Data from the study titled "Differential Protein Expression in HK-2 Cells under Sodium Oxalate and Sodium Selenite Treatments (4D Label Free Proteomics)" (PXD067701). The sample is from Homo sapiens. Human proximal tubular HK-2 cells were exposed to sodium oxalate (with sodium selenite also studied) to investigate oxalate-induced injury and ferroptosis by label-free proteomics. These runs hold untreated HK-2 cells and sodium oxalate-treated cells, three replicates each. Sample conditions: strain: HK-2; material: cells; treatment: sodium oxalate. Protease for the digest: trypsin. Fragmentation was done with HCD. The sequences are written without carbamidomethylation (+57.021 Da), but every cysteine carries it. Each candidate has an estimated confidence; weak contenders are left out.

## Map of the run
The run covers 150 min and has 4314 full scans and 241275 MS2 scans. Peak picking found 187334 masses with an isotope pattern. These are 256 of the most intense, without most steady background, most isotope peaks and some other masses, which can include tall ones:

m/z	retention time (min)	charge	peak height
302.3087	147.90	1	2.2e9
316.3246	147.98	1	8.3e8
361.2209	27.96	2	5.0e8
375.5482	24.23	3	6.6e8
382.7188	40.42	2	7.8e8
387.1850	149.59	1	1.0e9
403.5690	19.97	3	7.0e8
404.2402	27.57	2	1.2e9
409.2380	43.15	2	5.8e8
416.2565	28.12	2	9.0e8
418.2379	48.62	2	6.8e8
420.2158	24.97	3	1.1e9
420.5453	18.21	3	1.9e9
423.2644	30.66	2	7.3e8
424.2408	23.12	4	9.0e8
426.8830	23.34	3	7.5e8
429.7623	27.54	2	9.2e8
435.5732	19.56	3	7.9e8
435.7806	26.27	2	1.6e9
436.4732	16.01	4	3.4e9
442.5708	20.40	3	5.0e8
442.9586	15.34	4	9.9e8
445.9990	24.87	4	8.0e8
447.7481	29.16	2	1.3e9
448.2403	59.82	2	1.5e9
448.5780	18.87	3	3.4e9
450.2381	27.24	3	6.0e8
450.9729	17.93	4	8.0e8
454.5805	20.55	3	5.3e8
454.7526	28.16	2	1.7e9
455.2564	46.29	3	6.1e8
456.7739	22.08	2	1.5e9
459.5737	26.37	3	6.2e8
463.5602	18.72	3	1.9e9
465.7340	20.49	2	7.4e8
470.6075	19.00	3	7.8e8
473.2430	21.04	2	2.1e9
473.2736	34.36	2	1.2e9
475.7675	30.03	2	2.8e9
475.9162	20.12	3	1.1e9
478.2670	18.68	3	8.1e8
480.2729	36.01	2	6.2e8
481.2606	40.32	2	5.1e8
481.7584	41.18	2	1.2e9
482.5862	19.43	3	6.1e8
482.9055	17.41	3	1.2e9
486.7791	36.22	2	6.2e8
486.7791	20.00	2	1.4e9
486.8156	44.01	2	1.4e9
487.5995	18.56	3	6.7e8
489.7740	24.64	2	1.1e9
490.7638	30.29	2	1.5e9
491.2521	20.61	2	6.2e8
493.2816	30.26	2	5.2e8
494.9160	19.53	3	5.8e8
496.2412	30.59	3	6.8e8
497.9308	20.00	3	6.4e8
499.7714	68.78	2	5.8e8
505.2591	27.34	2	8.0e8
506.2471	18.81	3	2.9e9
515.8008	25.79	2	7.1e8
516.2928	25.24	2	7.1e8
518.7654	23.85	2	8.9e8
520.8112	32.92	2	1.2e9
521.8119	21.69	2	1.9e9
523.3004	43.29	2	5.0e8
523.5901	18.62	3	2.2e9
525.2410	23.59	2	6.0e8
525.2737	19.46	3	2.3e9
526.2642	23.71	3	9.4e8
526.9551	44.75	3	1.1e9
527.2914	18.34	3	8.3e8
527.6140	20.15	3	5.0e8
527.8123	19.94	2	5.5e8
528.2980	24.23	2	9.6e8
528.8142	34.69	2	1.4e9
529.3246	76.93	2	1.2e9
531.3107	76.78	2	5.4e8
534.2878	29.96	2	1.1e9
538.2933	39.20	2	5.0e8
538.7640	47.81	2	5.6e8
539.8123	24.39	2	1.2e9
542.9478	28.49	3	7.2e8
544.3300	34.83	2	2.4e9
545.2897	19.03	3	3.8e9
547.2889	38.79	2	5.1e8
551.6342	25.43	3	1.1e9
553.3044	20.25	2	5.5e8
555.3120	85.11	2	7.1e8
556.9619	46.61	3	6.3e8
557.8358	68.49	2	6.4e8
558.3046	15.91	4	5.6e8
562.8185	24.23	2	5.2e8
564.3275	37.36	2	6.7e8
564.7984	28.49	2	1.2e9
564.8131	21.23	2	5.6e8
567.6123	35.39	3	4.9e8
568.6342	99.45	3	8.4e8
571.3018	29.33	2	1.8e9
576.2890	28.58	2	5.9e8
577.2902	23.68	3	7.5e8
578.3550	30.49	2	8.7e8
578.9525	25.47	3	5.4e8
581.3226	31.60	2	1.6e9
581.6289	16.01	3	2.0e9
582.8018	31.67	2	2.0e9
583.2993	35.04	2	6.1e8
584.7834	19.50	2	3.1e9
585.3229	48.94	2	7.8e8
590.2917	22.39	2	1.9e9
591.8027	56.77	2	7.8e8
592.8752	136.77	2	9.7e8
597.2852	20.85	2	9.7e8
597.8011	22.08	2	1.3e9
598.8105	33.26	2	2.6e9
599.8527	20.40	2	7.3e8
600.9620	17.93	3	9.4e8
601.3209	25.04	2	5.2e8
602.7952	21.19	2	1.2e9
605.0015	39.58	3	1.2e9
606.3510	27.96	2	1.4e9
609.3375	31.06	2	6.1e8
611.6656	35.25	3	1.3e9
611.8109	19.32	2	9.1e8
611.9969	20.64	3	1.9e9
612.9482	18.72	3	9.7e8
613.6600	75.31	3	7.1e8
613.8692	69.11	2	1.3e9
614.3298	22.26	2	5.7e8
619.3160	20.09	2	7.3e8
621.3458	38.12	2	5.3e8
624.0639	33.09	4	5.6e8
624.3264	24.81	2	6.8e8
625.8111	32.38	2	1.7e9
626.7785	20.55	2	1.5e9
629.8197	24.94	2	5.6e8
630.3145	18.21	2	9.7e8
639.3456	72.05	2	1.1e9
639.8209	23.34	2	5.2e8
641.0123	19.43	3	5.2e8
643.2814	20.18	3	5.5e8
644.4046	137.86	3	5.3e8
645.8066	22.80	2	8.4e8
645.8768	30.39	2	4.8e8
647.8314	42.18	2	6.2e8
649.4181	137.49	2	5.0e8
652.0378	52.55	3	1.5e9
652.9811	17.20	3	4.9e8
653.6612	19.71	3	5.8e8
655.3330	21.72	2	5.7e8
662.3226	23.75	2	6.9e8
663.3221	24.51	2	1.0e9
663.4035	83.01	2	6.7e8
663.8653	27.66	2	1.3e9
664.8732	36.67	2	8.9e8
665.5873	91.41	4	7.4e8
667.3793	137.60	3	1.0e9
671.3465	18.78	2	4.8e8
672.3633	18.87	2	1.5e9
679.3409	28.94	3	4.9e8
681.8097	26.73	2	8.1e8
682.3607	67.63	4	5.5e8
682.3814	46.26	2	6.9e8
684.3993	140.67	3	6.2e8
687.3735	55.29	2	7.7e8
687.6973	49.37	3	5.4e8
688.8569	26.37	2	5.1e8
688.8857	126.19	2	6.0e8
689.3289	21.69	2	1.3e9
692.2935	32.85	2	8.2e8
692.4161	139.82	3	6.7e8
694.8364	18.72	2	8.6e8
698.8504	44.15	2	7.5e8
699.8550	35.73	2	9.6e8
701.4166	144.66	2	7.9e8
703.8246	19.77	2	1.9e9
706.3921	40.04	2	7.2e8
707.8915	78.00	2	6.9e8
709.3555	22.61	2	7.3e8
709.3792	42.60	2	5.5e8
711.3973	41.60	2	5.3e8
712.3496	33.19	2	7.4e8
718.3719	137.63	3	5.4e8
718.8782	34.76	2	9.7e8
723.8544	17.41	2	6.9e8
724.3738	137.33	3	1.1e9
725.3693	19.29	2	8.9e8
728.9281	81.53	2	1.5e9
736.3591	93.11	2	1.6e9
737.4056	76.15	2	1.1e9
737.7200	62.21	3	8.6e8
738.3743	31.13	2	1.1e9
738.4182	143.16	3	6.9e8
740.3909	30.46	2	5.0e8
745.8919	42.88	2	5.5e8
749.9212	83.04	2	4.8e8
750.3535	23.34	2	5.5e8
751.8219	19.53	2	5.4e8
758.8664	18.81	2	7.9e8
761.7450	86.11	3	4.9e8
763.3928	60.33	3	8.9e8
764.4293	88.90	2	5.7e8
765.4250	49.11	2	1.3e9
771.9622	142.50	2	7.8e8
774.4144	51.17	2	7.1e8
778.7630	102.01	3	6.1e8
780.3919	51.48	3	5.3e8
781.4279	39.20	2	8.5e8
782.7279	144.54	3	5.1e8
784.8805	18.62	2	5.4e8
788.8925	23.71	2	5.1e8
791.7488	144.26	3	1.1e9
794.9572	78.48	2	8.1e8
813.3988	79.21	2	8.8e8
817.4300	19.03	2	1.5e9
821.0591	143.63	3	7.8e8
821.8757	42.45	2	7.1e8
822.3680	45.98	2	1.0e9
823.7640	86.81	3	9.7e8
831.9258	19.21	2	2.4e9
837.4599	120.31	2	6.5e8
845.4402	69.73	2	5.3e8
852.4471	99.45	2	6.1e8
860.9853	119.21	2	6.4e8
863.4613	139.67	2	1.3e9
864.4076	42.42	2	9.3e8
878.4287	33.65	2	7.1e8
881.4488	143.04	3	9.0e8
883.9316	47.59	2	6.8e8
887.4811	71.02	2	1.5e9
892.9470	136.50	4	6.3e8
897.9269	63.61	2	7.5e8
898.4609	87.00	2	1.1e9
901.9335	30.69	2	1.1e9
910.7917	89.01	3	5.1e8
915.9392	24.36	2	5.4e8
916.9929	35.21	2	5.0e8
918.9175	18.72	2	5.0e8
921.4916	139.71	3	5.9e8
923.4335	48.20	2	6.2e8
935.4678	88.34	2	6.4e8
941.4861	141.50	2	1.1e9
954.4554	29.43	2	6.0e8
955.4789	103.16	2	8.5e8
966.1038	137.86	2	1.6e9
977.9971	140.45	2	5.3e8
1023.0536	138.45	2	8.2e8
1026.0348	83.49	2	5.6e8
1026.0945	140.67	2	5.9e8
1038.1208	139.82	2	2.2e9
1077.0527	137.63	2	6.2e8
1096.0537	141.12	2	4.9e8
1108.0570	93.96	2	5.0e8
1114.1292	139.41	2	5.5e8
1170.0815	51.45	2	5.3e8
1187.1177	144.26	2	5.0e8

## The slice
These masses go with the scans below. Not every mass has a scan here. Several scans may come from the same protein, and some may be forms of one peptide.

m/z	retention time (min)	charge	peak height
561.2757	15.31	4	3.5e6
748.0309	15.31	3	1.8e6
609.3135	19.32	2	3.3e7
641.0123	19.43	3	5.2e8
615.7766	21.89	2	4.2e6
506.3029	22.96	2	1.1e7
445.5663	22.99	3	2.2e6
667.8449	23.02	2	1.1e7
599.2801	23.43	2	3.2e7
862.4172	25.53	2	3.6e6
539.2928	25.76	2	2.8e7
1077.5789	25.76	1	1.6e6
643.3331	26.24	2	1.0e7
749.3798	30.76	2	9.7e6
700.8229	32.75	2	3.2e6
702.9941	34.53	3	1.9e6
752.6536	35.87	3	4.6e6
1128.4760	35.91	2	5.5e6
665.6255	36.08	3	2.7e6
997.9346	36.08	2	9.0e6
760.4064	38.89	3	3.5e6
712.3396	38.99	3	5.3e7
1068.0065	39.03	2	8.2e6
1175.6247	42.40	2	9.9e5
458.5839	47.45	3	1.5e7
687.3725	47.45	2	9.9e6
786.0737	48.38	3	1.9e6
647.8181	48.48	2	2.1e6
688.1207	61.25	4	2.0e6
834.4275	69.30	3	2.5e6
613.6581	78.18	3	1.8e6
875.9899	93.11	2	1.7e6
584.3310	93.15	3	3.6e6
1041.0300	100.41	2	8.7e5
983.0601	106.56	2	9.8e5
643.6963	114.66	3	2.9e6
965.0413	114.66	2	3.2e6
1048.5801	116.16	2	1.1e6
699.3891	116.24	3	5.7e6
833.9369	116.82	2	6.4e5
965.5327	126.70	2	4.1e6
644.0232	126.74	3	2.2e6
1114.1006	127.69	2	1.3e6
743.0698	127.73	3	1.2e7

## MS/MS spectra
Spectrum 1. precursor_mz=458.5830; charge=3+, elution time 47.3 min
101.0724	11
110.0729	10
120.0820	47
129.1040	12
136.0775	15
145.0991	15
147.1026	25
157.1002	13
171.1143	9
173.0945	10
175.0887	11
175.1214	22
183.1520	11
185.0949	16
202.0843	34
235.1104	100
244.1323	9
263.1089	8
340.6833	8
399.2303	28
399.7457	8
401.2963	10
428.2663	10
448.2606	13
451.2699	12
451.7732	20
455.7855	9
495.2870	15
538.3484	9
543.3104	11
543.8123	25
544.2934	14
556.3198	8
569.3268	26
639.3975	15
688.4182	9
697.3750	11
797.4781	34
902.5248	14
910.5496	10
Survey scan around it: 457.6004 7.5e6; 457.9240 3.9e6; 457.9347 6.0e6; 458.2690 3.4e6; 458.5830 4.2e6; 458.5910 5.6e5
Labelled peaks:
y1 +R: 175.12
y3 +LL: 401.30
y4 +H: 538.35
y5 +T: 639.40
y7 +GT: 797.48
y7++: 399.23
y8 +L: 910.55
y8++: 455.79
y10++ +SN: 556.32
b2 +DF: 263.11
a2: 235.11
internal-LG: 171.11
internal-SN: 202.08
H immonium: 110.07
F immonium: 120.08
Match: DFSNLGTTHLLR
Conf.: 99%

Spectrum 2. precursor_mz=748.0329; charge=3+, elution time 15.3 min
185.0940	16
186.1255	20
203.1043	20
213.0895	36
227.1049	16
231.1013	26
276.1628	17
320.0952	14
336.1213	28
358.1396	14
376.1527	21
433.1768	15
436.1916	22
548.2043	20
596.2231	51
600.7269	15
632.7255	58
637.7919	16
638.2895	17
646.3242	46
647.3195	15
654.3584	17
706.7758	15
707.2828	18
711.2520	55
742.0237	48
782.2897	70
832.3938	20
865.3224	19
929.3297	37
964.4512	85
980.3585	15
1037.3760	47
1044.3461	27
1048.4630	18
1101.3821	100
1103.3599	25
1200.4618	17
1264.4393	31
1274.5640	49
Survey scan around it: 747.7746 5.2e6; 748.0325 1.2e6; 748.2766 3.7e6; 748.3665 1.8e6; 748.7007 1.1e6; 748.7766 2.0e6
Labelled peaks:
y2 +TR: 276.16
y3++ +E: 203.10
y6 +PGS: 646.32
y8 +GE: 832.39
y10 +SE: 1048.46
y12 +PE: 1274.56
y12++: 637.79
y18++: 964.45
b6: 654.36
prec-H2O+++: 742.02
y12++ isotope: 638.29
Match: EGKPEIEGKPESEGEPGSETR
Conf.: 90%

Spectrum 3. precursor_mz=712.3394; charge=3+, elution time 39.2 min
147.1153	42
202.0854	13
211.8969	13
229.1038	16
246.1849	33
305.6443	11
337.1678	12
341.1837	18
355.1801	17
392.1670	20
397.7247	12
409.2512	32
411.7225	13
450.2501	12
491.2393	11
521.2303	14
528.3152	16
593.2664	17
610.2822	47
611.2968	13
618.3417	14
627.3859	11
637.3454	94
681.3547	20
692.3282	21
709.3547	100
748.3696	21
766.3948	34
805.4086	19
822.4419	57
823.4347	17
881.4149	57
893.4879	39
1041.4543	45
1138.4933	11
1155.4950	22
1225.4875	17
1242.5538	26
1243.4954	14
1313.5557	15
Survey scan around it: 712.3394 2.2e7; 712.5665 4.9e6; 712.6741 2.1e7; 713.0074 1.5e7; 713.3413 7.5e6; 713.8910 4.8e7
Labelled peaks:
y1 +K: 147.12
y2 +V: 246.18
y3 +Y: 409.25
y5 +PM: 637.35
y6 +E: 766.39
y7 +D: 881.41
y8 +C: 1041.45
y8++: 521.23
y9 +N: 1155.50
y11 +AS: 1313.56
b3 +QAH: 337.17
b4 +L: 450.25
b5 +C: 610.28
b5++: 305.64
b6 +V: 709.35
b6++: 355.18
b7 +L: 822.44
b7++: 411.72
b8 +A: 893.49
y6-H2O: 748.37
y10-NH3: 1225.49
b5-NH3: 593.27
b6-NH3: 692.33
b7-NH3: 805.41
a6: 681.35
internal-SN: 202.09
internal-PM: 229.10
internal-PMY: 392.17
internal-PMYV: 491.24
Match: QAHLCVLASNCDEPMYVK
Conf.: 99%

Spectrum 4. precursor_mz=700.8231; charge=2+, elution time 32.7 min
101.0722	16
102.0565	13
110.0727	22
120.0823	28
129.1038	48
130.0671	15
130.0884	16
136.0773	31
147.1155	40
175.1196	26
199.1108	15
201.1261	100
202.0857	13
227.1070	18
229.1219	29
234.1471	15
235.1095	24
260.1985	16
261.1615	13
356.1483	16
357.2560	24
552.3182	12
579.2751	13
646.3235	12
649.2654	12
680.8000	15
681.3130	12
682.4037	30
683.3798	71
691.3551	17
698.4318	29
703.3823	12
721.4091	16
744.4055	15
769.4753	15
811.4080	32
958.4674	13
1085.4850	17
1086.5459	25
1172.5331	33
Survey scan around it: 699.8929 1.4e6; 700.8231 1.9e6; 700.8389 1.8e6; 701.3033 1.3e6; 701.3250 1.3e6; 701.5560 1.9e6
Labelled peaks:
y1 +K: 147.12
y2 +I: 260.20
y7: 811.41
y10 +GGC: 1085.49
y11 +S: 1172.53
b2 +DI: 229.12
y1-H2O: 129.10
y1-NH3: 130.09
a2: 201.13
internal-SGG: 202.09
E immonium: 102.06
Y immonium: 136.08
Match: DISGGCGAMYEIK
Conf.: 90%

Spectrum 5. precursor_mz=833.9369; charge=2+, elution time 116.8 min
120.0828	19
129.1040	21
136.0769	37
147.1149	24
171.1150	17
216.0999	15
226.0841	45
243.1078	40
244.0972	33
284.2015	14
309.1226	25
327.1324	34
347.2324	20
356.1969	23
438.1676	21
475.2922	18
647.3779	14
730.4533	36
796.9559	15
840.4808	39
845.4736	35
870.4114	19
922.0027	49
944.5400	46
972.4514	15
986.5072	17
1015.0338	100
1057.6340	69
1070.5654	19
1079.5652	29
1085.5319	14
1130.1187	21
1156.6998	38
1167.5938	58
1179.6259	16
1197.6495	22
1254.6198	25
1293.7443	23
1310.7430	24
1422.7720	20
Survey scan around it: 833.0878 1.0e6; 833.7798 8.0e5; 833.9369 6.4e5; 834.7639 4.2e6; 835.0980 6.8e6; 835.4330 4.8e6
Labelled peaks:
y7: 870.41
y10 +PSI: 1167.59
y11 +S: 1254.62
b2 +GL: 171.12
b3 +L: 284.20
F immonium: 120.08
Match: GLLESPSIFNFTADR
Conf.: 75%

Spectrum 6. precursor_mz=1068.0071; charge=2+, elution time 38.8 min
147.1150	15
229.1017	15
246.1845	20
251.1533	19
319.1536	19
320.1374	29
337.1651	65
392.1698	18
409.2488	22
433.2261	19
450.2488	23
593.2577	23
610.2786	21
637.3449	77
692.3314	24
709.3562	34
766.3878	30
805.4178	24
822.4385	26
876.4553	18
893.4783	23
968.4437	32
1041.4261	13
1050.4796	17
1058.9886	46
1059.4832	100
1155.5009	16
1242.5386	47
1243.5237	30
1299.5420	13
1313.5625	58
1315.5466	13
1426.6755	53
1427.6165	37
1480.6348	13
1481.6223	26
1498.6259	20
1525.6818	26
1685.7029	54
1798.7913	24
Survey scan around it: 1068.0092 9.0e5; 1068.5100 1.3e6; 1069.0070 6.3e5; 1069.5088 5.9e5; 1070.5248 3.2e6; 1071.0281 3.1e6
The same neutral mass as scan 3, at another charge and at about the same time. Recurring here: that scan's b8, y1, y2, y3, y5, y6, y9 and y11.
Labelled peaks:
y1 +K: 147.12
y2 +V: 246.18
y3 +Y: 409.25
y5 +PM: 637.34
y6 +E: 766.39
y8 +CD: 1041.43
y9 +N: 1155.50
y10 +S: 1242.54
y11 +A: 1313.56
y12 +L: 1426.68
y13 +V: 1525.68
y14 +C: 1685.70
y15 +L: 1798.79
y16++ +H: 968.44
b3 +QAH: 337.17
b4 +L: 450.25
b5 +C: 610.28
b6 +V: 709.36
b7 +L: 822.44
b8 +A: 893.48
b13: 1498.63
b3-H2O: 319.15
b3-NH3: 320.14
b4-NH3: 433.23
b5-NH3: 593.26
b6-NH3: 692.33
b7-NH3: 805.42
b8-NH3: 876.46
b13-H2O: 1480.63
b13-NH3: 1481.62
prec-H2O++: 1058.99
prec-NH3++: 1059.48
internal-PM: 229.10
internal-HL: 251.15
internal-PMY: 392.17
Match: QAHLCVLASNCDEPMYVK
Conf.: 99%

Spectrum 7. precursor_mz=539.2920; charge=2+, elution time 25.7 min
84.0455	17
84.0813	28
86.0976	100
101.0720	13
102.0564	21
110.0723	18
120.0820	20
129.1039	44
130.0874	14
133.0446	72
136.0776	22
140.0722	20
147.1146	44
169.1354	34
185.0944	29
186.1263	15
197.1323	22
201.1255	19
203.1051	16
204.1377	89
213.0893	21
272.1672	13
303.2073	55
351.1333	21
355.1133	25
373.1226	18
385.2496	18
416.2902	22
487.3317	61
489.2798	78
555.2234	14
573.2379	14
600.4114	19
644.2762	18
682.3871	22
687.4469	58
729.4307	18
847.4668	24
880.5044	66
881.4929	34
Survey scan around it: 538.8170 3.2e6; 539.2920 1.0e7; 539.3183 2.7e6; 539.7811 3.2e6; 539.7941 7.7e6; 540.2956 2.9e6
Labelled peaks:
y1 +K: 147.11
y2 +G: 204.14
y3 +V: 303.21
y4 +L: 416.29
y5 +A: 487.33
y6 +I: 600.41
y7 +S: 687.45
y8 +C: 847.47
y1-H2O: 129.10
y1-NH3: 130.09
y2-H2O: 186.13
b2-H2O: 213.09
b3-H2O: 373.12
b5-H2O: 573.24
b6-H2O: 644.28
a1: 102.06
a2: 203.11
internal-SI: 201.13
internal-SIAL: 385.25
E-H2O immonium: 84.05
K-NH3 immonium: 84.08
L/I immonium: 86.10
C(cam) immonium: 133.04
Match: ETCSIALVGK
Conf.: 99%

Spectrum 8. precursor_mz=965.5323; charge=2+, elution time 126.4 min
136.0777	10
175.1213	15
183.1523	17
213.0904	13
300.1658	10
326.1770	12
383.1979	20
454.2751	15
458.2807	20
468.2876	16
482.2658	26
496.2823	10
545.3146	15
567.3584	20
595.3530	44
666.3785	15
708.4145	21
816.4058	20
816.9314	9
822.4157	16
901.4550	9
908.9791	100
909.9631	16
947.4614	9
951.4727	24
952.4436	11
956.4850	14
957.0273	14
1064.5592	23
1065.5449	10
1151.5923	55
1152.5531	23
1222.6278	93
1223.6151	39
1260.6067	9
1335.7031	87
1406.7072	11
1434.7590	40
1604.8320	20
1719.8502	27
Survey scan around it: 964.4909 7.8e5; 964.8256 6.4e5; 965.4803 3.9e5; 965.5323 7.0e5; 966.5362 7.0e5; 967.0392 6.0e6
Labelled peaks:
y1 +R: 175.12
y4 +PVS: 458.28
y5 +S: 545.31
y7 +NY: 822.42
y8 +E: 951.47
y9 +L: 1064.56
y10 +S: 1151.59
y11 +A: 1222.63
y12 +I: 1335.70
y13 +V: 1434.76
y17++: 908.98
b3 +LPN[+0.9840]: 326.18
b4 +G: 383.20
b5 +L: 496.28
b6 +V: 595.35
a2: 183.15
a5: 468.29
a6: 567.36
prec-NH3++: 957.03
internal-PN[+0.9840]: 213.09
internal-PN[+0.9840]GLV: 482.27
Y immonium: 136.08
Match: LPN[+0.9840]GLVIASLENYSPVSR
Conf.: 98%

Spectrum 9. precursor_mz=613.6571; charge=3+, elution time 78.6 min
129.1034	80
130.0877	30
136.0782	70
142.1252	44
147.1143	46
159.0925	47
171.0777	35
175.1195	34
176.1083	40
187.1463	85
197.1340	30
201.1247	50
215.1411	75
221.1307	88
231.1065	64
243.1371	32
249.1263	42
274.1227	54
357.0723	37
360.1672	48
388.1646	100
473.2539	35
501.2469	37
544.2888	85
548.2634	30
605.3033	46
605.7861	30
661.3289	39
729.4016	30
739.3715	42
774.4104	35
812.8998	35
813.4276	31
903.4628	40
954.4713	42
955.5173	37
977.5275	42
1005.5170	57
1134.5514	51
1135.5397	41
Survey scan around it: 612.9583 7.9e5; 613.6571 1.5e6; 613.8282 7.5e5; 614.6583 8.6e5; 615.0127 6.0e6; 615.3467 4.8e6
Labelled peaks: -
Match: unknown

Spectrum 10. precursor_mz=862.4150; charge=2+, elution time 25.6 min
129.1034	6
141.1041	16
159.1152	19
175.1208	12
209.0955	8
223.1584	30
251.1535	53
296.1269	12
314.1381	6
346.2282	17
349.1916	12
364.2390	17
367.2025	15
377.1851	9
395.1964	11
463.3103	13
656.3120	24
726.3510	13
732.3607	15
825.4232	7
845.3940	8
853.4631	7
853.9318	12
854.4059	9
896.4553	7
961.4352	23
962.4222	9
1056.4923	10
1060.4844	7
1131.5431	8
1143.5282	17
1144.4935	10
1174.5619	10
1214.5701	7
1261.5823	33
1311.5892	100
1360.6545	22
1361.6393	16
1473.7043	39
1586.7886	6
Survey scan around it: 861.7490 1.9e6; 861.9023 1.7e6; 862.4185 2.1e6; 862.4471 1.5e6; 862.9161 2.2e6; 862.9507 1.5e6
Labelled peaks:
y1 +R: 175.12
y6: 726.35
y7 +V: 825.42
y8 +A: 896.46
y9 +C: 1056.49
y10 +S: 1143.53
y11 +A: 1214.57
y12++ +P: 656.31
b3 +EPS: 314.14
b2-H2O: 209.10
b3-H2O: 296.13
b4-H2O: 395.20
Match: EPSVPASCAVSATYER
Conf.: 99%

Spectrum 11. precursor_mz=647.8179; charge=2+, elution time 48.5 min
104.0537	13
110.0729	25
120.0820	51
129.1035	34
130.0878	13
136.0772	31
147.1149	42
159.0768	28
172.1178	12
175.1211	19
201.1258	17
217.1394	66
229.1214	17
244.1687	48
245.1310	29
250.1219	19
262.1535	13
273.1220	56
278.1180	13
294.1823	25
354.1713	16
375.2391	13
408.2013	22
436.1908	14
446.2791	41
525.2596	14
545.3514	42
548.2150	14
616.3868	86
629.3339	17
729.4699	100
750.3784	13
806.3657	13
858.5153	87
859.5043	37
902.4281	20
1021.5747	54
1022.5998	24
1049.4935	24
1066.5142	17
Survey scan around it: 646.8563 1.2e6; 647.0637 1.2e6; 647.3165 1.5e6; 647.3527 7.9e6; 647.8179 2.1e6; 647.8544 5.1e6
Labelled peaks:
y1 +R: 175.12
y6: 750.38
y9 +AMN: 1066.51
b2 +VE: 229.12
a2: 201.13
M immonium: 104.05
F immonium: 120.08
Match: VEAMNFADIER
Conf.: 25%

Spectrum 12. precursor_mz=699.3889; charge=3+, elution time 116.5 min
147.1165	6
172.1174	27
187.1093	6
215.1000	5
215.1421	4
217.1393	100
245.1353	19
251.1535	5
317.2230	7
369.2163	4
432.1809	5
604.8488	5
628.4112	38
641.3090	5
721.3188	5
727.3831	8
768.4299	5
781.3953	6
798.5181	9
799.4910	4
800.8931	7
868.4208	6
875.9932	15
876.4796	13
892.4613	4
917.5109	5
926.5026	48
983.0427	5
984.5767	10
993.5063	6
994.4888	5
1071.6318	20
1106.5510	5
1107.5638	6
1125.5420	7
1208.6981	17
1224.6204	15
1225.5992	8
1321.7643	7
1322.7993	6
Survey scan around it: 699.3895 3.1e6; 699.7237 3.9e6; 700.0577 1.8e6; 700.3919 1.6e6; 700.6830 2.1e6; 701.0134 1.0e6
Labelled peaks:
y1 +K: 147.12
y3 +GL: 317.22
y6 +PTL: 628.41
y8 +AV: 798.52
y9 +W: 984.58
y10 +S: 1071.63
y11 +H: 1208.70
y11++: 604.85
y12 +L: 1321.76
y14++ +DV: 768.43
y16++ +SQ: 875.99
y17++ +T: 926.50
y18++ +I: 983.04
b2 +MI: 245.14
y17-H2O++: 917.51
b11-NH3++: 641.31
a2: 217.14
internal-IT: 215.14
internal-LH: 251.15
internal-AVPT: 369.22
internal-TSQD: 432.18
Match: MITSQDVLHSWAVPTLGLK
Conf.: 99%

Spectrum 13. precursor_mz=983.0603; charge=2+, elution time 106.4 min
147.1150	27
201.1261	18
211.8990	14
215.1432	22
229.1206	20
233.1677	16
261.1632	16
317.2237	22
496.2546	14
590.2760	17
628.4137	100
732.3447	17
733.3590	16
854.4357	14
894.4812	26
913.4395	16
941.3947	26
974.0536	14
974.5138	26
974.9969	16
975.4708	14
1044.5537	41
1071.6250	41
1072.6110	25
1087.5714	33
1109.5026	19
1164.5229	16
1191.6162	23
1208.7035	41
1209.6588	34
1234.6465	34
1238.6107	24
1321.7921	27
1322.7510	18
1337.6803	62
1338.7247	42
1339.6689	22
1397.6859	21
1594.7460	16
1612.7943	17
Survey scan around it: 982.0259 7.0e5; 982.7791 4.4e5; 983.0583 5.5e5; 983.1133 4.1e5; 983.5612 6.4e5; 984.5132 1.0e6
Against scan 12, this peptide measures about 131.04 Da lighter. Recurring here: that scan's y1, y3, y6, y10, y11 and y12.
Labelled peaks:
y1 +K: 147.12
y3 +GL: 317.22
y6 +PTL: 628.41
y10: 1071.63
y11 +H: 1208.70
y12 +L: 1321.79
b2 +IT: 215.14
b8: 894.48
b11 +SWA: 1238.61
b12 +V: 1337.68
prec-H2O++: 974.05
Match: ITSQDVLHSWAVPTLGLK
Conf.: 75%

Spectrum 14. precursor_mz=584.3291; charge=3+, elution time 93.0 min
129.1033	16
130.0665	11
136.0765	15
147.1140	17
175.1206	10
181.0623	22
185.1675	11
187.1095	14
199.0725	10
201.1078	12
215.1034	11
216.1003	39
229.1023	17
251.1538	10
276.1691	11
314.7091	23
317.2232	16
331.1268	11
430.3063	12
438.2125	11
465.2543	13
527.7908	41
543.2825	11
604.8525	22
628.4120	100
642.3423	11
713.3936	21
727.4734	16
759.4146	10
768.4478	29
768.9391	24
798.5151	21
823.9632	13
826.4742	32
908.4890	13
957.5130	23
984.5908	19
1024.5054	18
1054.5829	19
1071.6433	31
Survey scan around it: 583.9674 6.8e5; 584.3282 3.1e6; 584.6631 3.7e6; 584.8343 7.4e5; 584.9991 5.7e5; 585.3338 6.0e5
Against scan 12, the neutral mass is about 345.18 Da lighter. Recurring here: that scan's y1, y3, y6, y8, y9, y10, y11++ and y14++.
Labelled peaks:
y1 +K: 147.11
y3 +GL: 317.22
y4 +L: 430.31
y6 +PT: 628.41
y6++: 314.71
y7 +V: 727.47
y8 +A: 798.52
y9 +W: 984.59
y10 +S: 1071.64
y11++ +H: 604.85
y14++ +DVL: 768.45
b2 +SQ: 216.10
b3 +D: 331.13
b5 +VL: 543.28
b9: 1024.51
y1-H2O: 129.10
y10-NH3: 1054.58
y15-NH3++: 823.96
b2-NH3: 199.07
internal-DV-CO: 187.11
internal-DV: 215.10
internal-LH: 251.15
Match: SQDVLHSWAVPTLGLK
Conf.: 99%

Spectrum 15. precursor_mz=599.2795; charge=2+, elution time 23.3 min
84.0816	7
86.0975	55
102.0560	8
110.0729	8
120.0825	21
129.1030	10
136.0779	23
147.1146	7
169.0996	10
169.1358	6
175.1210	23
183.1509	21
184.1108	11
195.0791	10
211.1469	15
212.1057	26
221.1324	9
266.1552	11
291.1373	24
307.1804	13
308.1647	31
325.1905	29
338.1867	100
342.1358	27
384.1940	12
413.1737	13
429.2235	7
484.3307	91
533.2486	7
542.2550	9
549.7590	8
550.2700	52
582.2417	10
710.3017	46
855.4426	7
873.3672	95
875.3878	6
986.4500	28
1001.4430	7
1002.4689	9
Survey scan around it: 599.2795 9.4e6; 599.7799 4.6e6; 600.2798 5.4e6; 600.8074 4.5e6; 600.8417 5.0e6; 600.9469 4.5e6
Labelled peaks:
y1 +R: 175.12
y2 +Y: 338.19
y4 +PD: 550.27
y5 +C: 710.30
y6 +Y: 873.37
y7 +L: 986.45
y8++ +P: 542.26
b2 +NP: 212.11
b3 +L: 325.19
y8-H2O++: 533.25
b2-NH3: 195.08
b3-H2O: 307.18
b3-NH3: 308.16
a2: 184.11
internal-PL-CO: 183.15
internal-PL: 211.15
L/I immonium: 86.10
Y immonium: 136.08
Match: NPLYCPDYR
Conf.: 99%

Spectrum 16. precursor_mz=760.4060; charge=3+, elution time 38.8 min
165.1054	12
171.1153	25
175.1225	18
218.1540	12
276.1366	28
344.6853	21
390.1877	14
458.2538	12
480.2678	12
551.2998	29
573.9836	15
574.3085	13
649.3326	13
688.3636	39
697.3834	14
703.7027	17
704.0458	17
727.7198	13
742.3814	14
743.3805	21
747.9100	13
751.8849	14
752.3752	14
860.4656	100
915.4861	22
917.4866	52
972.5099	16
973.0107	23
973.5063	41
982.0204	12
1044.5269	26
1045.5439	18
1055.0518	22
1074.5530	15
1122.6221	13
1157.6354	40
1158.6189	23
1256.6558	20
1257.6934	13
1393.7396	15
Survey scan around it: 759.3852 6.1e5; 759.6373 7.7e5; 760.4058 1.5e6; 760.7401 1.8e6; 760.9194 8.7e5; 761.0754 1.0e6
Labelled peaks:
y1 +R: 175.12
y4 +AAY: 480.27
y5 +A: 551.30
y6 +H: 688.36
y6++: 344.69
y8 +NL: 915.49
y8++: 458.25
y9 +E: 1044.53
y10 +I: 1157.64
y12 +HV: 1393.74
y12++: 697.38
y13++ +T: 747.91
y15++ +PQ: 860.47
y16++ +N: 917.49
y18++ +FQ: 1055.05
y18+++: 703.70
b2 +VA: 171.12
y17-H2O++: 972.51
y17-NH3++: 973.01
internal-FQ: 276.14
y17-NH3++ isotope: 973.51
Match: VAFQNPQTHVIENLHAAAYR
Conf.: 90%

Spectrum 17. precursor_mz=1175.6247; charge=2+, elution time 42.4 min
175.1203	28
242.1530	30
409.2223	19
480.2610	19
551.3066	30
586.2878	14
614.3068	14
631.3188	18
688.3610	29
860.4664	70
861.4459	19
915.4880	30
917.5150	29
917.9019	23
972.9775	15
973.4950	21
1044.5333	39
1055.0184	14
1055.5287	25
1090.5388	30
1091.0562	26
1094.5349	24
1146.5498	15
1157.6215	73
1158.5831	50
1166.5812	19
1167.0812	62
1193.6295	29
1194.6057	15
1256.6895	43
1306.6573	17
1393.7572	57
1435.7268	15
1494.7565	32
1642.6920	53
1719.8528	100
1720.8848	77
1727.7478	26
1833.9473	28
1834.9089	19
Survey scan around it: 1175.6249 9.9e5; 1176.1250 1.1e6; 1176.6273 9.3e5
Compared with scan 16, the neutral mass is about 71.04 Da heavier. The peaks in common include that scan's y4, y5, y6, y8, y9, y10, y12 and y15++. Shifted by that mass: that scan's b2 to 242.15 (b3 here).
Labelled peaks:
y1 +R: 175.12
y3 +AY: 409.22
y4 +A: 480.26
y5 +A: 551.31
y6 +H: 688.36
y8 +NL: 915.49
y9 +E: 1044.53
y10 +I: 1157.62
y11 +V: 1256.69
y12 +H: 1393.76
y15++ +PQT: 860.47
y16 +N: 1833.95
y18++ +FQ: 1055.02
y19++ +A: 1090.54
b3 +AVA: 242.15
b6 +FQN: 631.32
b10: 1094.53
b11 +V: 1193.63
b13 +IE: 1435.73
y17-NH3++: 972.98
b6-NH3: 614.31
prec-NH3++: 1167.08
y18++ isotope: 1055.53
Match: AVAFQNPQTHVIENLHAAAYR
Conf.: 99%

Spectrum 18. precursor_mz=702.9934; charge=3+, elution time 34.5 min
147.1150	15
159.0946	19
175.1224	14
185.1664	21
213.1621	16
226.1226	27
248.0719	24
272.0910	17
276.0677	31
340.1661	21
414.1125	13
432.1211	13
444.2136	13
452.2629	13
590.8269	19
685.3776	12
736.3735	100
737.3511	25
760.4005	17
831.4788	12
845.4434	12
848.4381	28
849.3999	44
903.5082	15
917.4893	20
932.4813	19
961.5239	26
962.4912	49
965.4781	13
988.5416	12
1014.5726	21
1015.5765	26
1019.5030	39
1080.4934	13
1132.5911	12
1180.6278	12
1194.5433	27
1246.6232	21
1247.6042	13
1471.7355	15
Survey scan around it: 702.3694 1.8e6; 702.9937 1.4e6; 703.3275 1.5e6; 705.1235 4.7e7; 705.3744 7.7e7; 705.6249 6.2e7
Labelled peaks:
y1 +K: 147.12
y9: 845.44
y10 +S: 932.48
y11 +S: 1019.50
y12 +L: 1132.59
y13 +N: 1246.62
y15 +PQ: 1471.74
y15++: 736.37
b2 +DC: 276.07
a2: 248.07
internal-PQN: 340.17
Match: DCSCIPQNLSSGFGHATAGK
Conf.: 90%

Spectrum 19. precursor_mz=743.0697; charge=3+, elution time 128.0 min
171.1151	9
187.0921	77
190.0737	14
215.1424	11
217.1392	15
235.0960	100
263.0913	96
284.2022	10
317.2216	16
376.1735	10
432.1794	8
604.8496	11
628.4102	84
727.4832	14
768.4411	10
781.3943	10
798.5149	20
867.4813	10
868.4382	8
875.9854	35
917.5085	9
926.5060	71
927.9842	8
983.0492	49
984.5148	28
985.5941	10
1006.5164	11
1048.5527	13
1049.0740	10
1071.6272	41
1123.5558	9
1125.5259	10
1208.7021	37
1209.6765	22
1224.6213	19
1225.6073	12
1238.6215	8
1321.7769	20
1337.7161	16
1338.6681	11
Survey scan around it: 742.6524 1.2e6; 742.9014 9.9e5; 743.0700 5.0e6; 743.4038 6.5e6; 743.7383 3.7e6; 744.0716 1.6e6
Relative to scan 12, the neutral mass is about 131.04 Da heavier. Shared peaks include scan 12's y10, y11, y11++, y12, y14++, y16++, y17++ and y18++. Shifted by that mass: scan 12's b2 to 376.17 (b3 here).
Labelled peaks:
y3 +GLK: 317.22
y6 +PTL: 628.41
y7 +V: 727.48
y8 +A: 798.51
y10 +SW: 1071.63
y11 +H: 1208.70
y11++: 604.85
y12 +L: 1321.78
y14++ +DV: 768.44
y16++ +SQ: 875.99
y17++ +T: 926.51
y18++ +I: 983.05
b2 +MM: 263.09
b3 +I: 376.17
y16-NH3++: 867.48
y17-H2O++: 917.51
a2: 235.10
internal-AV: 171.12
internal-IT: 215.14
internal-LGL: 284.20
internal-TSQD: 432.18
Match: MMITSQDVLHSWAVPTLGLK
Conf.: 99%

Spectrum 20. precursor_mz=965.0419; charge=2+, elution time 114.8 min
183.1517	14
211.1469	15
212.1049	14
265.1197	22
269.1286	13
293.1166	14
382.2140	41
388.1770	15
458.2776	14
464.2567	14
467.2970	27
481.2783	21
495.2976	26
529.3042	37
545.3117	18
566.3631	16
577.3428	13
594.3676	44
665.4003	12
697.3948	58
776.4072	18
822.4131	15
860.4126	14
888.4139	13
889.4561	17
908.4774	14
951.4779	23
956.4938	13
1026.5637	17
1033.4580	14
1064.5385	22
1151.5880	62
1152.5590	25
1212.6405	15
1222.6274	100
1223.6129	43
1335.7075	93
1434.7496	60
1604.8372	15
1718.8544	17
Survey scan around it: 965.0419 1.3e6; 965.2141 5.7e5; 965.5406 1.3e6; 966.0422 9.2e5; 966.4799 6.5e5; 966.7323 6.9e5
Against scan 8, the neutral mass is about 0.98 Da lighter. Recurring here: that scan's y5, y7, y8, y9, y10, y11, y12 and y13. Shifted by that mass, divided by the ion's charge: that scan's b4 to 382.21, b5 to 495.30, b6 to 594.37, y17++ to 908.48.
Labelled peaks:
y4: 458.28
y5 +S: 545.31
y7 +NY: 822.41
y8 +E: 951.48
y9 +L: 1064.54
y10 +S: 1151.59
y11 +A: 1222.63
y12 +I: 1335.71
y13 +V: 1434.75
y17++: 908.48
b2 +LP: 211.15
b4 +NG: 382.21
b5 +L: 495.30
b6 +V: 594.37
b6-NH3: 577.34
a2: 183.15
internal-PN: 212.10
internal-PNG: 269.13
Match: LPNGLVIASLENYSPVSR
Conf.: 99%

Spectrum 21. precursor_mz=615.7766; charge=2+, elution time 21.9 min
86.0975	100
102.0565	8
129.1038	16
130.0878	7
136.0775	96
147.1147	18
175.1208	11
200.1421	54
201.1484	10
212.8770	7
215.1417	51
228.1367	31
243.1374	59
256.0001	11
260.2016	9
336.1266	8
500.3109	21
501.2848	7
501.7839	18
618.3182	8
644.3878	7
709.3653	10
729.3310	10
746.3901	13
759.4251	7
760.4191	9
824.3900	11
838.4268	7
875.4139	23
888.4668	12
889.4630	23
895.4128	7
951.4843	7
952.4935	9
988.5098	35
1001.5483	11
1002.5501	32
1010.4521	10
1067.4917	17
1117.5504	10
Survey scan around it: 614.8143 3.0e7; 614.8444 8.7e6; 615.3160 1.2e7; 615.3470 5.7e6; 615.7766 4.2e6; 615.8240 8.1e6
Labelled peaks:
y1 +R: 175.12
y5: 709.37
y6 +D: 824.39
y7 +A: 895.41
y8 +D: 1010.45
y9 +G: 1067.49
b3 +YGD: 336.13
L/I immonium: 86.10
E immonium: 102.06
Y immonium: 136.08
Match: YGDADYLEER
Conf.: 90%

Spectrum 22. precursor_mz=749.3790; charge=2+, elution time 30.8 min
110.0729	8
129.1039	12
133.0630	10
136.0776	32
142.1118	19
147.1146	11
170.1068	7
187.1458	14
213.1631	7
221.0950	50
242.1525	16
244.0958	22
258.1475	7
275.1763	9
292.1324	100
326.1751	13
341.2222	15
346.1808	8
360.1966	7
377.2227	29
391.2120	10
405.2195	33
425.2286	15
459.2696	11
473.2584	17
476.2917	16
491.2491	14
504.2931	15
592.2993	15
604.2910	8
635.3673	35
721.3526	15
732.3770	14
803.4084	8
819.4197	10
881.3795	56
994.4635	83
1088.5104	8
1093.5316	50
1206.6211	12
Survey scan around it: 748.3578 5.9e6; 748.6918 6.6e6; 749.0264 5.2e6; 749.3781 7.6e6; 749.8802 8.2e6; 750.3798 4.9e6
Labelled peaks:
y1 +K: 147.11
y2 +Q: 275.18
y4 +SE: 491.25
y5 +T: 592.30
y6 +E: 721.35
y7 +C: 881.38
y8 +I: 994.46
y9 +V: 1093.53
y10 +L: 1206.62
b2 +YG: 221.10
b3 +A: 292.13
b4 +L: 405.22
b5 +V: 504.29
y1-H2O: 129.10
y2-NH3: 258.15
a4: 377.22
a5: 476.29
internal-LV: 213.16
internal-GAL: 242.15
internal-GALV: 341.22
Y immonium: 136.08
Match: YGALVICETSEQK
Conf.: 99%

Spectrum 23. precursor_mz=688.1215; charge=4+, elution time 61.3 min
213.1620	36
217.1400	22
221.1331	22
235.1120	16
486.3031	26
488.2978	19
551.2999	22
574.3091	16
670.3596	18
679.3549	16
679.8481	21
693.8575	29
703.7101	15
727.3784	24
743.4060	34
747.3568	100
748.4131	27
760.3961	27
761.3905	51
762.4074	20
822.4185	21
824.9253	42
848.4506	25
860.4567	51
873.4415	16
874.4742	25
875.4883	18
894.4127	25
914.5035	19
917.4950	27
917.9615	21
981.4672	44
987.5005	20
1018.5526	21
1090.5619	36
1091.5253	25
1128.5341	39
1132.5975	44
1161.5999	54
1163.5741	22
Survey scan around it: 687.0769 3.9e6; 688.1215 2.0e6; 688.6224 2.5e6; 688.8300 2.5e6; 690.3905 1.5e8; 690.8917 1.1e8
Labelled peaks:
y5: 551.30
y15++: 860.46
y18+++ +FQN: 703.71
y19++ +A: 1090.56
y19+++: 727.38
y20+++ +V: 760.40
Match: IDK[+43.0058]AVAFQNPQTHVIENLHAAAYR
Conf.: 40%

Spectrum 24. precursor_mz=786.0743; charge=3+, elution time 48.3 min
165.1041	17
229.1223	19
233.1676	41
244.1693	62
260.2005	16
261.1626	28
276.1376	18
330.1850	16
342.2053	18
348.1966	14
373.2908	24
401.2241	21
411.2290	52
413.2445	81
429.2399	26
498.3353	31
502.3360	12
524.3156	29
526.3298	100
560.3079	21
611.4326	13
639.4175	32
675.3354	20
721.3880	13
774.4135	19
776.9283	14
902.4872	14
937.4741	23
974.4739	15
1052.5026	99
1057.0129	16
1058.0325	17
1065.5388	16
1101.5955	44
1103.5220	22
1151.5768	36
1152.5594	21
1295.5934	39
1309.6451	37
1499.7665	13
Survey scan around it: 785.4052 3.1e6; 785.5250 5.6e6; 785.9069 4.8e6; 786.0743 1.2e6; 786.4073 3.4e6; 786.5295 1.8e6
Labelled peaks:
y9: 974.47
y14: 1499.77
y20++: 1058.03
b15++: 776.93
b9-NH3: 937.47
b10-H2O: 1065.54
Match: LQGDSEVKPEVSLGLEDCPGVK
Conf.: 60%
Next best: IGELEDESLSRACHQQNKIK isolated at M+1 - 5%
Another sequence also explains some of the peaks.

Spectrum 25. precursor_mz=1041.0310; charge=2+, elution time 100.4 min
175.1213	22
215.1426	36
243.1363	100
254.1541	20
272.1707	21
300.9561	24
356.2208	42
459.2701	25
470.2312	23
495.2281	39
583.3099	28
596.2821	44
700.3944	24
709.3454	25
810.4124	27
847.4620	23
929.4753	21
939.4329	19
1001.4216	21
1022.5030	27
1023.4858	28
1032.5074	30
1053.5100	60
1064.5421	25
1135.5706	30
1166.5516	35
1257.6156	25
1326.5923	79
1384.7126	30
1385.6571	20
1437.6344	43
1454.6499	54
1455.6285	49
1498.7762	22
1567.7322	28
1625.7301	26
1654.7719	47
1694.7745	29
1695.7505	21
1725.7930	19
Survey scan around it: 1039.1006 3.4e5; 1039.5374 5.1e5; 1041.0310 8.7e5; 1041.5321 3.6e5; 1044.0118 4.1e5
Labelled peaks:
y4: 495.23
y5 +T: 596.28
y6 +L: 709.35
y7 +T: 810.41
y8 +E: 939.43
y10 +LN: 1166.55
y11 +C: 1326.59
y12 +Q: 1454.65
y13 +L: 1567.73
y14 +S: 1654.77
y15 +A: 1725.79
b2 +LE: 243.14
b3 +L: 356.22
y12-NH3: 1437.63
a2: 215.14
prec-NH3++: 1032.51
Match: LELASLQCLNETLTSCTK
Conf.: 99%

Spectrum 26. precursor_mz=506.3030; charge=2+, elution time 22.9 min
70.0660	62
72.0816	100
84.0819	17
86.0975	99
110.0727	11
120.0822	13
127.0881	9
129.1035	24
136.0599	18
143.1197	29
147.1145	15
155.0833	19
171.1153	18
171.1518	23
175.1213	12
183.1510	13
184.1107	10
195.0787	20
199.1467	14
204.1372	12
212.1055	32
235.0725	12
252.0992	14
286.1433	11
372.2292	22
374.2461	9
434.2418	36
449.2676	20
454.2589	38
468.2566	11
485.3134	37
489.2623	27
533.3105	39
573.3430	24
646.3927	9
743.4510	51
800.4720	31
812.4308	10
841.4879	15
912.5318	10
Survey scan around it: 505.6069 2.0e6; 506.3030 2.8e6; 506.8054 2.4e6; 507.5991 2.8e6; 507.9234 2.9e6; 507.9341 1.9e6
Labelled peaks:
y1 +K: 147.11
y4 +PQL: 485.31
y7 +DLQ: 841.49
y8 +A: 912.53
b2 +VA: 171.12
b3 +D: 286.14
y1-H2O: 129.10
a2: 143.12
P immonium: 70.07
V immonium: 72.08
K-NH3 immonium: 84.08
L/I immonium: 86.10
Match: VADLQPQLK
Conf.: 75%

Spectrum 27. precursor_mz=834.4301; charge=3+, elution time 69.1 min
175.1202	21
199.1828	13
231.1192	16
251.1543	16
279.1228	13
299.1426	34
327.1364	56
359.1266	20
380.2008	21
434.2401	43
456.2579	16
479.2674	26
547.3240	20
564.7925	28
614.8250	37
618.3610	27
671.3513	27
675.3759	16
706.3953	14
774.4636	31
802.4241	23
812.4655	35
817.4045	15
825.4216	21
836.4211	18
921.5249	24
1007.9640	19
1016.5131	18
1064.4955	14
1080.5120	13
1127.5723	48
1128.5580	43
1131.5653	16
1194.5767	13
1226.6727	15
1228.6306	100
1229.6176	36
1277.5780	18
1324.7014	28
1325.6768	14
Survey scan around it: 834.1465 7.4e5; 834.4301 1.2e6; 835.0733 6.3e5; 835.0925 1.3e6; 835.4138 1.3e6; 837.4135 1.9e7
Labelled peaks:
y1 +R: 175.12
y20++: 1194.58
b10: 1128.56
b10++: 564.79
b17++: 1007.96
Match: LQSREQSLDALQTHYDELQAR
Conf.: 30%

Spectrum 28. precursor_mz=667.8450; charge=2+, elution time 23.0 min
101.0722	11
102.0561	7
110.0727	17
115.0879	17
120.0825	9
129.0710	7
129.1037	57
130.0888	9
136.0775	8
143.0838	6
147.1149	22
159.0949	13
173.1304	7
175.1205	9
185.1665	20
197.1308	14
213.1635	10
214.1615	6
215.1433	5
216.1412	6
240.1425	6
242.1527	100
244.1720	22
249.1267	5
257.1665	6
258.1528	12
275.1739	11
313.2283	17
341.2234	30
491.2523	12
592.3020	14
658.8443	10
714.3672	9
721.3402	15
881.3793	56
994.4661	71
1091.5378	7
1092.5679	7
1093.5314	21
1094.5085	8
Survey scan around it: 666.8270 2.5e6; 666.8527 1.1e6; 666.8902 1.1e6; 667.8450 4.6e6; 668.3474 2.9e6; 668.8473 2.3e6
Relative to scan 22, this peptide measures about 163.07 Da lighter. The peaks in common include scan 22's y1, y2, y4, y5, y6, y7, y8 and y9. Shifted by that mass: that scan's b4 to 242.15 (b3 here), b5 to 341.22 (b4 here).
Labelled peaks:
y1 +K: 147.11
y2 +Q: 275.17
y4 +SE: 491.25
y5 +T: 592.30
y6 +E: 721.34
y7 +C: 881.38
y8 +I: 994.47
y9 +V: 1093.53
b3 +GAL: 242.15
b4 +V: 341.22
y1-H2O: 129.10
y1-NH3: 130.09
y2-H2O: 257.17
a2: 101.07
a4: 313.23
prec-H2O++: 658.84
internal-LV-CO: 185.17
internal-LV: 213.16
E immonium: 102.06
Match: GALVICETSEQK
Conf.: 99%

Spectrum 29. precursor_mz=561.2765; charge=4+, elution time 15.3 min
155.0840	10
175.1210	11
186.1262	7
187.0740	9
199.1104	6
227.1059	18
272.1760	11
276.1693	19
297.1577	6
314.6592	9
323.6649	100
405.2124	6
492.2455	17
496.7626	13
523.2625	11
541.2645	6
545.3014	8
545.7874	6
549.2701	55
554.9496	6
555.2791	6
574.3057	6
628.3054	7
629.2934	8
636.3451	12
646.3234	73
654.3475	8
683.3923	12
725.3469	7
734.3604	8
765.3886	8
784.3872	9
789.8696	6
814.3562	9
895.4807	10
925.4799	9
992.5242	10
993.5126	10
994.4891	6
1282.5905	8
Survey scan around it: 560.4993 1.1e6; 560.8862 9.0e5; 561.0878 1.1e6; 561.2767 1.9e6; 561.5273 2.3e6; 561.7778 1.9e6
The same neutral mass as scan 2, in a different charge state and at about the same time. Shared peaks include scan 2's b6, y2 and y6.
Labelled peaks:
y1 +R: 175.12
y2 +T: 276.17
y3 +E: 405.21
y4 +S: 492.25
y5 +G: 549.27
y6 +P: 646.32
y6++: 323.66
b2 +EG: 187.07
b5 +KPE: 541.26
b6 +I: 654.35
b14++: 734.36
y6-H2O: 628.31
y6-NH3: 629.29
y6-H2O++: 314.66
b3-H2O: 297.16
b5-H2O: 523.26
b6-H2O: 636.35
b7-H2O: 765.39
b14-H2O++: 725.35
b15-H2O++: 789.87
internal-PG: 155.08
internal-GK: 186.13
internal-PE-CO: 199.11
internal-PE: 227.11
Match: EGKPEIEGKPESEGEPGSETR
Conf.: 99%

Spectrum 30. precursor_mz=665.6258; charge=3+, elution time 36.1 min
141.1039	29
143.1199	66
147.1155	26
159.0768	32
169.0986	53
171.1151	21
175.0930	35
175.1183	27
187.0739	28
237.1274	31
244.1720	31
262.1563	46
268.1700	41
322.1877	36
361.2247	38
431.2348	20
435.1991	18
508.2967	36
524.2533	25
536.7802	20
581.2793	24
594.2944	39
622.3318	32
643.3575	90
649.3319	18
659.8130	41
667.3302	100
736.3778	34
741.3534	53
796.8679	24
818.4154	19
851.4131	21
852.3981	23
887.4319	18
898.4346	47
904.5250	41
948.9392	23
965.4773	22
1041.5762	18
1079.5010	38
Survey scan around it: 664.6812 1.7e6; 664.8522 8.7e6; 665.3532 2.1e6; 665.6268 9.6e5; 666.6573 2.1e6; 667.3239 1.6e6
Labelled peaks:
y1 +R: 175.12
y2 +S: 262.16
y3 +V: 361.22
y4 +F: 508.30
y5 +N: 622.33
y6 +N: 736.38
y7 +D: 851.41
y10 +GGN: 1079.50
b2 +DA: 187.07
b4 +FT: 435.20
a2: 159.08
Match: DAFTYTGCGGNDNNFVSR
Conf.: 90%

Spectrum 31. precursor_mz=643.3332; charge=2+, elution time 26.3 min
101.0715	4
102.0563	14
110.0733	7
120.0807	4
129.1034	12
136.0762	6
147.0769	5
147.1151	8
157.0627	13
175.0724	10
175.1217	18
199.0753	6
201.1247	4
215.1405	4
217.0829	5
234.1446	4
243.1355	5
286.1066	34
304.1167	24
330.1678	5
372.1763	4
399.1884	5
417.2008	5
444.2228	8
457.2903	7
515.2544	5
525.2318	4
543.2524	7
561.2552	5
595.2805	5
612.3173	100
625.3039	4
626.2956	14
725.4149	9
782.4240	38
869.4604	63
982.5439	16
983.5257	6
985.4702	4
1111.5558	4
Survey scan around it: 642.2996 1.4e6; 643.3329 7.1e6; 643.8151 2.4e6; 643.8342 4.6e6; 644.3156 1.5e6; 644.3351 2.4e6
Labelled peaks:
y1 +R: 175.12
y4 +GPD: 444.22
y5 +A: 515.25
y6 +P: 612.32
y8 +GL: 782.42
y9 +S: 869.46
y10 +L: 982.54
b2 +SS: 175.07
b3 +E: 304.12
b4 +L: 417.20
b6 +SG: 561.26
b12: 1111.56
y6-NH3: 595.28
b2-H2O: 157.06
b3-H2O: 286.11
b4-H2O: 399.19
b6-H2O: 543.25
a2: 147.08
internal-LS: 201.12
internal-EL-CO: 215.14
internal-SE: 217.08
internal-EL: 243.14
internal-SEL: 330.17
E immonium: 102.06
Match: SSELSGLPAGPDR
Conf.: 99%

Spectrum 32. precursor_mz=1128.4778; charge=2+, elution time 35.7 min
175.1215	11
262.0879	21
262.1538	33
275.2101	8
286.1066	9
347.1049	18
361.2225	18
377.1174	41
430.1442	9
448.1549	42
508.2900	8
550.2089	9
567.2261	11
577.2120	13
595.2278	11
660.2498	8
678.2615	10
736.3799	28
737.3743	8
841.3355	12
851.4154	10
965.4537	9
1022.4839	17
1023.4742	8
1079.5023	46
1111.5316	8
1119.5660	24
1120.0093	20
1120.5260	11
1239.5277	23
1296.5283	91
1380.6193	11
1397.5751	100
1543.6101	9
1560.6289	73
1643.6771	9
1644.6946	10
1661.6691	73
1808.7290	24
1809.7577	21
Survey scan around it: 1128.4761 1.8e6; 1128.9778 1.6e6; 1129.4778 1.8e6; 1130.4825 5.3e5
Relative to scan 30, the neutral mass is about 261.09 Da heavier. The peaks in common include scan 30's y1, y2, y3, y4, y6, y7 and y10. Moved by the same mass: that scan's b2 to 448.15 (b4 here).
Labelled peaks:
y1 +R: 175.12
y2 +S: 262.15
y3 +V: 361.22
y4 +F: 508.29
y6 +NN: 736.38
y7 +D: 851.42
y8 +N: 965.45
y9 +G: 1022.48
y10 +G: 1079.50
y11 +C: 1239.53
y12 +G: 1296.53
y13 +T: 1397.58
y14 +Y: 1560.63
y15 +T: 1661.67
b2 +TC: 262.09
b3 +D: 377.12
b4 +A: 448.15
b5 +F: 595.23
y14-NH3: 1543.61
y15-H2O: 1643.68
y15-NH3: 1644.69
b4-H2O: 430.14
b5-H2O: 577.21
b6-H2O: 678.26
b7-H2O: 841.34
a5: 567.23
internal-CDA: 347.10
Match: TCDAFTYTGCGGNDNNFVSR
Conf.: 99%

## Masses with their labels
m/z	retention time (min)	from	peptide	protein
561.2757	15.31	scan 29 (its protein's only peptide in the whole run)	EGKPEIEGKPESEGEPGSETR	TCEAL4 (rests on one peptide)
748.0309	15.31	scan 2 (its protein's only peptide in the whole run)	EGKPEIEGKPESEGEPGSETR	TCEAL4 (rests on one peptide)
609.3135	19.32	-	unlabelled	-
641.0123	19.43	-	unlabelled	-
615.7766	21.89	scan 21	YGDADYLEER	CTPS1
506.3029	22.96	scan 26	VADLQPQLK (uncertain)	UQCRC2, if the peptide is right
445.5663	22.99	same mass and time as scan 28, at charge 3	GALVICETSEQK	TSFM
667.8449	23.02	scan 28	GALVICETSEQK	TSFM
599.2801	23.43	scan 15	NPLYCPDYR	UQCRC2
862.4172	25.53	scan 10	EPSVPASCAVSATYER	LARP4B
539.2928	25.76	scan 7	ETCSIALVGK	CTPS1
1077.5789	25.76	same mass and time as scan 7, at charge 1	ETCSIALVGK	CTPS1
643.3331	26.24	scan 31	SSELSGLPAGPDR	TSFM
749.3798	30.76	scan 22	YGALVICETSEQK	TSFM
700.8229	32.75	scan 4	DISGGCGAMYEIK	BOLA3
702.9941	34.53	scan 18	DCSCIPQNLSSGFGHATAGK	SLCO4A1
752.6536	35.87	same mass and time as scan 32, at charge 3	TCDAFTYTGCGGNDNNFVSR	TFPI2
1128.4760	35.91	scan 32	TCDAFTYTGCGGNDNNFVSR	TFPI2
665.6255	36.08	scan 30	DAFTYTGCGGNDNNFVSR	TFPI2
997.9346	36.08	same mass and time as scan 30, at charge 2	DAFTYTGCGGNDNNFVSR	TFPI2
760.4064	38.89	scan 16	VAFQNPQTHVIENLHAAAYR	UQCRC2
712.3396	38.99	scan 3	QAHLCVLASNCDEPMYVK	RPS12
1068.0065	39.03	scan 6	QAHLCVLASNCDEPMYVK	RPS12
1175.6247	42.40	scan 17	AVAFQNPQTHVIENLHAAAYR	UQCRC2
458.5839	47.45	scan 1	DFSNLGTTHLLR	UQCRC2
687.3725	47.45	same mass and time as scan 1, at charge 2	DFSNLGTTHLLR	UQCRC2
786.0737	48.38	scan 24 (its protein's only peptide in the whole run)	LQGDSEVKPEVSLGLEDCPGVK (uncertain)	ARMCX1, if the peptide is right (rests on one peptide)
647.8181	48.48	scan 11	VEAMNFADIER (only a guess)	DLST, if the peptide is right
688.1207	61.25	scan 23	IDK[+43.0058]AVAFQNPQTHVIENLHAAAYR (only a guess)	UQCRC2, if the peptide is right
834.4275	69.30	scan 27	LQSREQSLDALQTHYDELQAR (only a guess)	GOLGA3, if the peptide is right
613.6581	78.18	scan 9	unlabelled	-
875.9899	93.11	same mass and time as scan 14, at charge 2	SQDVLHSWAVPTLGLK	MT-CO2
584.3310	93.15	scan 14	SQDVLHSWAVPTLGLK	MT-CO2
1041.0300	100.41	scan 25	LELASLQCLNETLTSCTK	DNAJC2
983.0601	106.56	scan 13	ITSQDVLHSWAVPTLGLK (uncertain)	MT-CO2, if the peptide is right
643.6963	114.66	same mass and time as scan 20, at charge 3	LPNGLVIASLENYSPVSR	UQCRC2
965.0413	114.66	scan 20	LPNGLVIASLENYSPVSR	UQCRC2
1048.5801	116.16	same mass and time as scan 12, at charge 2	MITSQDVLHSWAVPTLGLK	MT-CO2
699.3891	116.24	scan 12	MITSQDVLHSWAVPTLGLK	MT-CO2
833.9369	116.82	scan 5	GLLESPSIFNFTADR (uncertain)	LARP4B, if the peptide is right
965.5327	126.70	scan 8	LPN[+0.9840]GLVIASLENYSPVSR	UQCRC2
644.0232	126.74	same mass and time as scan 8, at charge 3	LPN[+0.9840]GLVIASLENYSPVSR	UQCRC2
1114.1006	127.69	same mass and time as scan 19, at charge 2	MMITSQDVLHSWAVPTLGLK	MT-CO2
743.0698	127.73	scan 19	MMITSQDVLHSWAVPTLGLK	MT-CO2

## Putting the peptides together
- Scans 1, 8, 15, 16, 17 and 20: 5 peptides of Cytochrome b-c1 complex subunit 2, mitochondrial (UQCRC2, P22695). These scans cover residues 43-60, 73-84, 163-183 and 188-196 of its 453 residues. Scans 23 and 26 may belong here too.
- Scans 7 and 21: 2 peptides of CTP synthase 1 (CTPS1, P17812). These scans cover residues 297-306 and 468-477 of its 591 residues.
- Scans 12, 14 and 19: 3 peptides of Cytochrome c oxidase subunit 2 (MT-CO2, P00403). These scans cover residues 152-171 of its 227 residues. Scan 13 may belong here too.
- Scans 22, 28 and 31: 3 peptides of Elongation factor Ts, mitochondrial (TSFM, P43897). These scans cover residues 166-178 and 234-246 of its 325 residues.
- Scans 30 and 32: 2 peptides of Tissue factor pathway inhibitor 2 (TFPI2, P48307). These scans cover residues 182-201 of its 235 residues.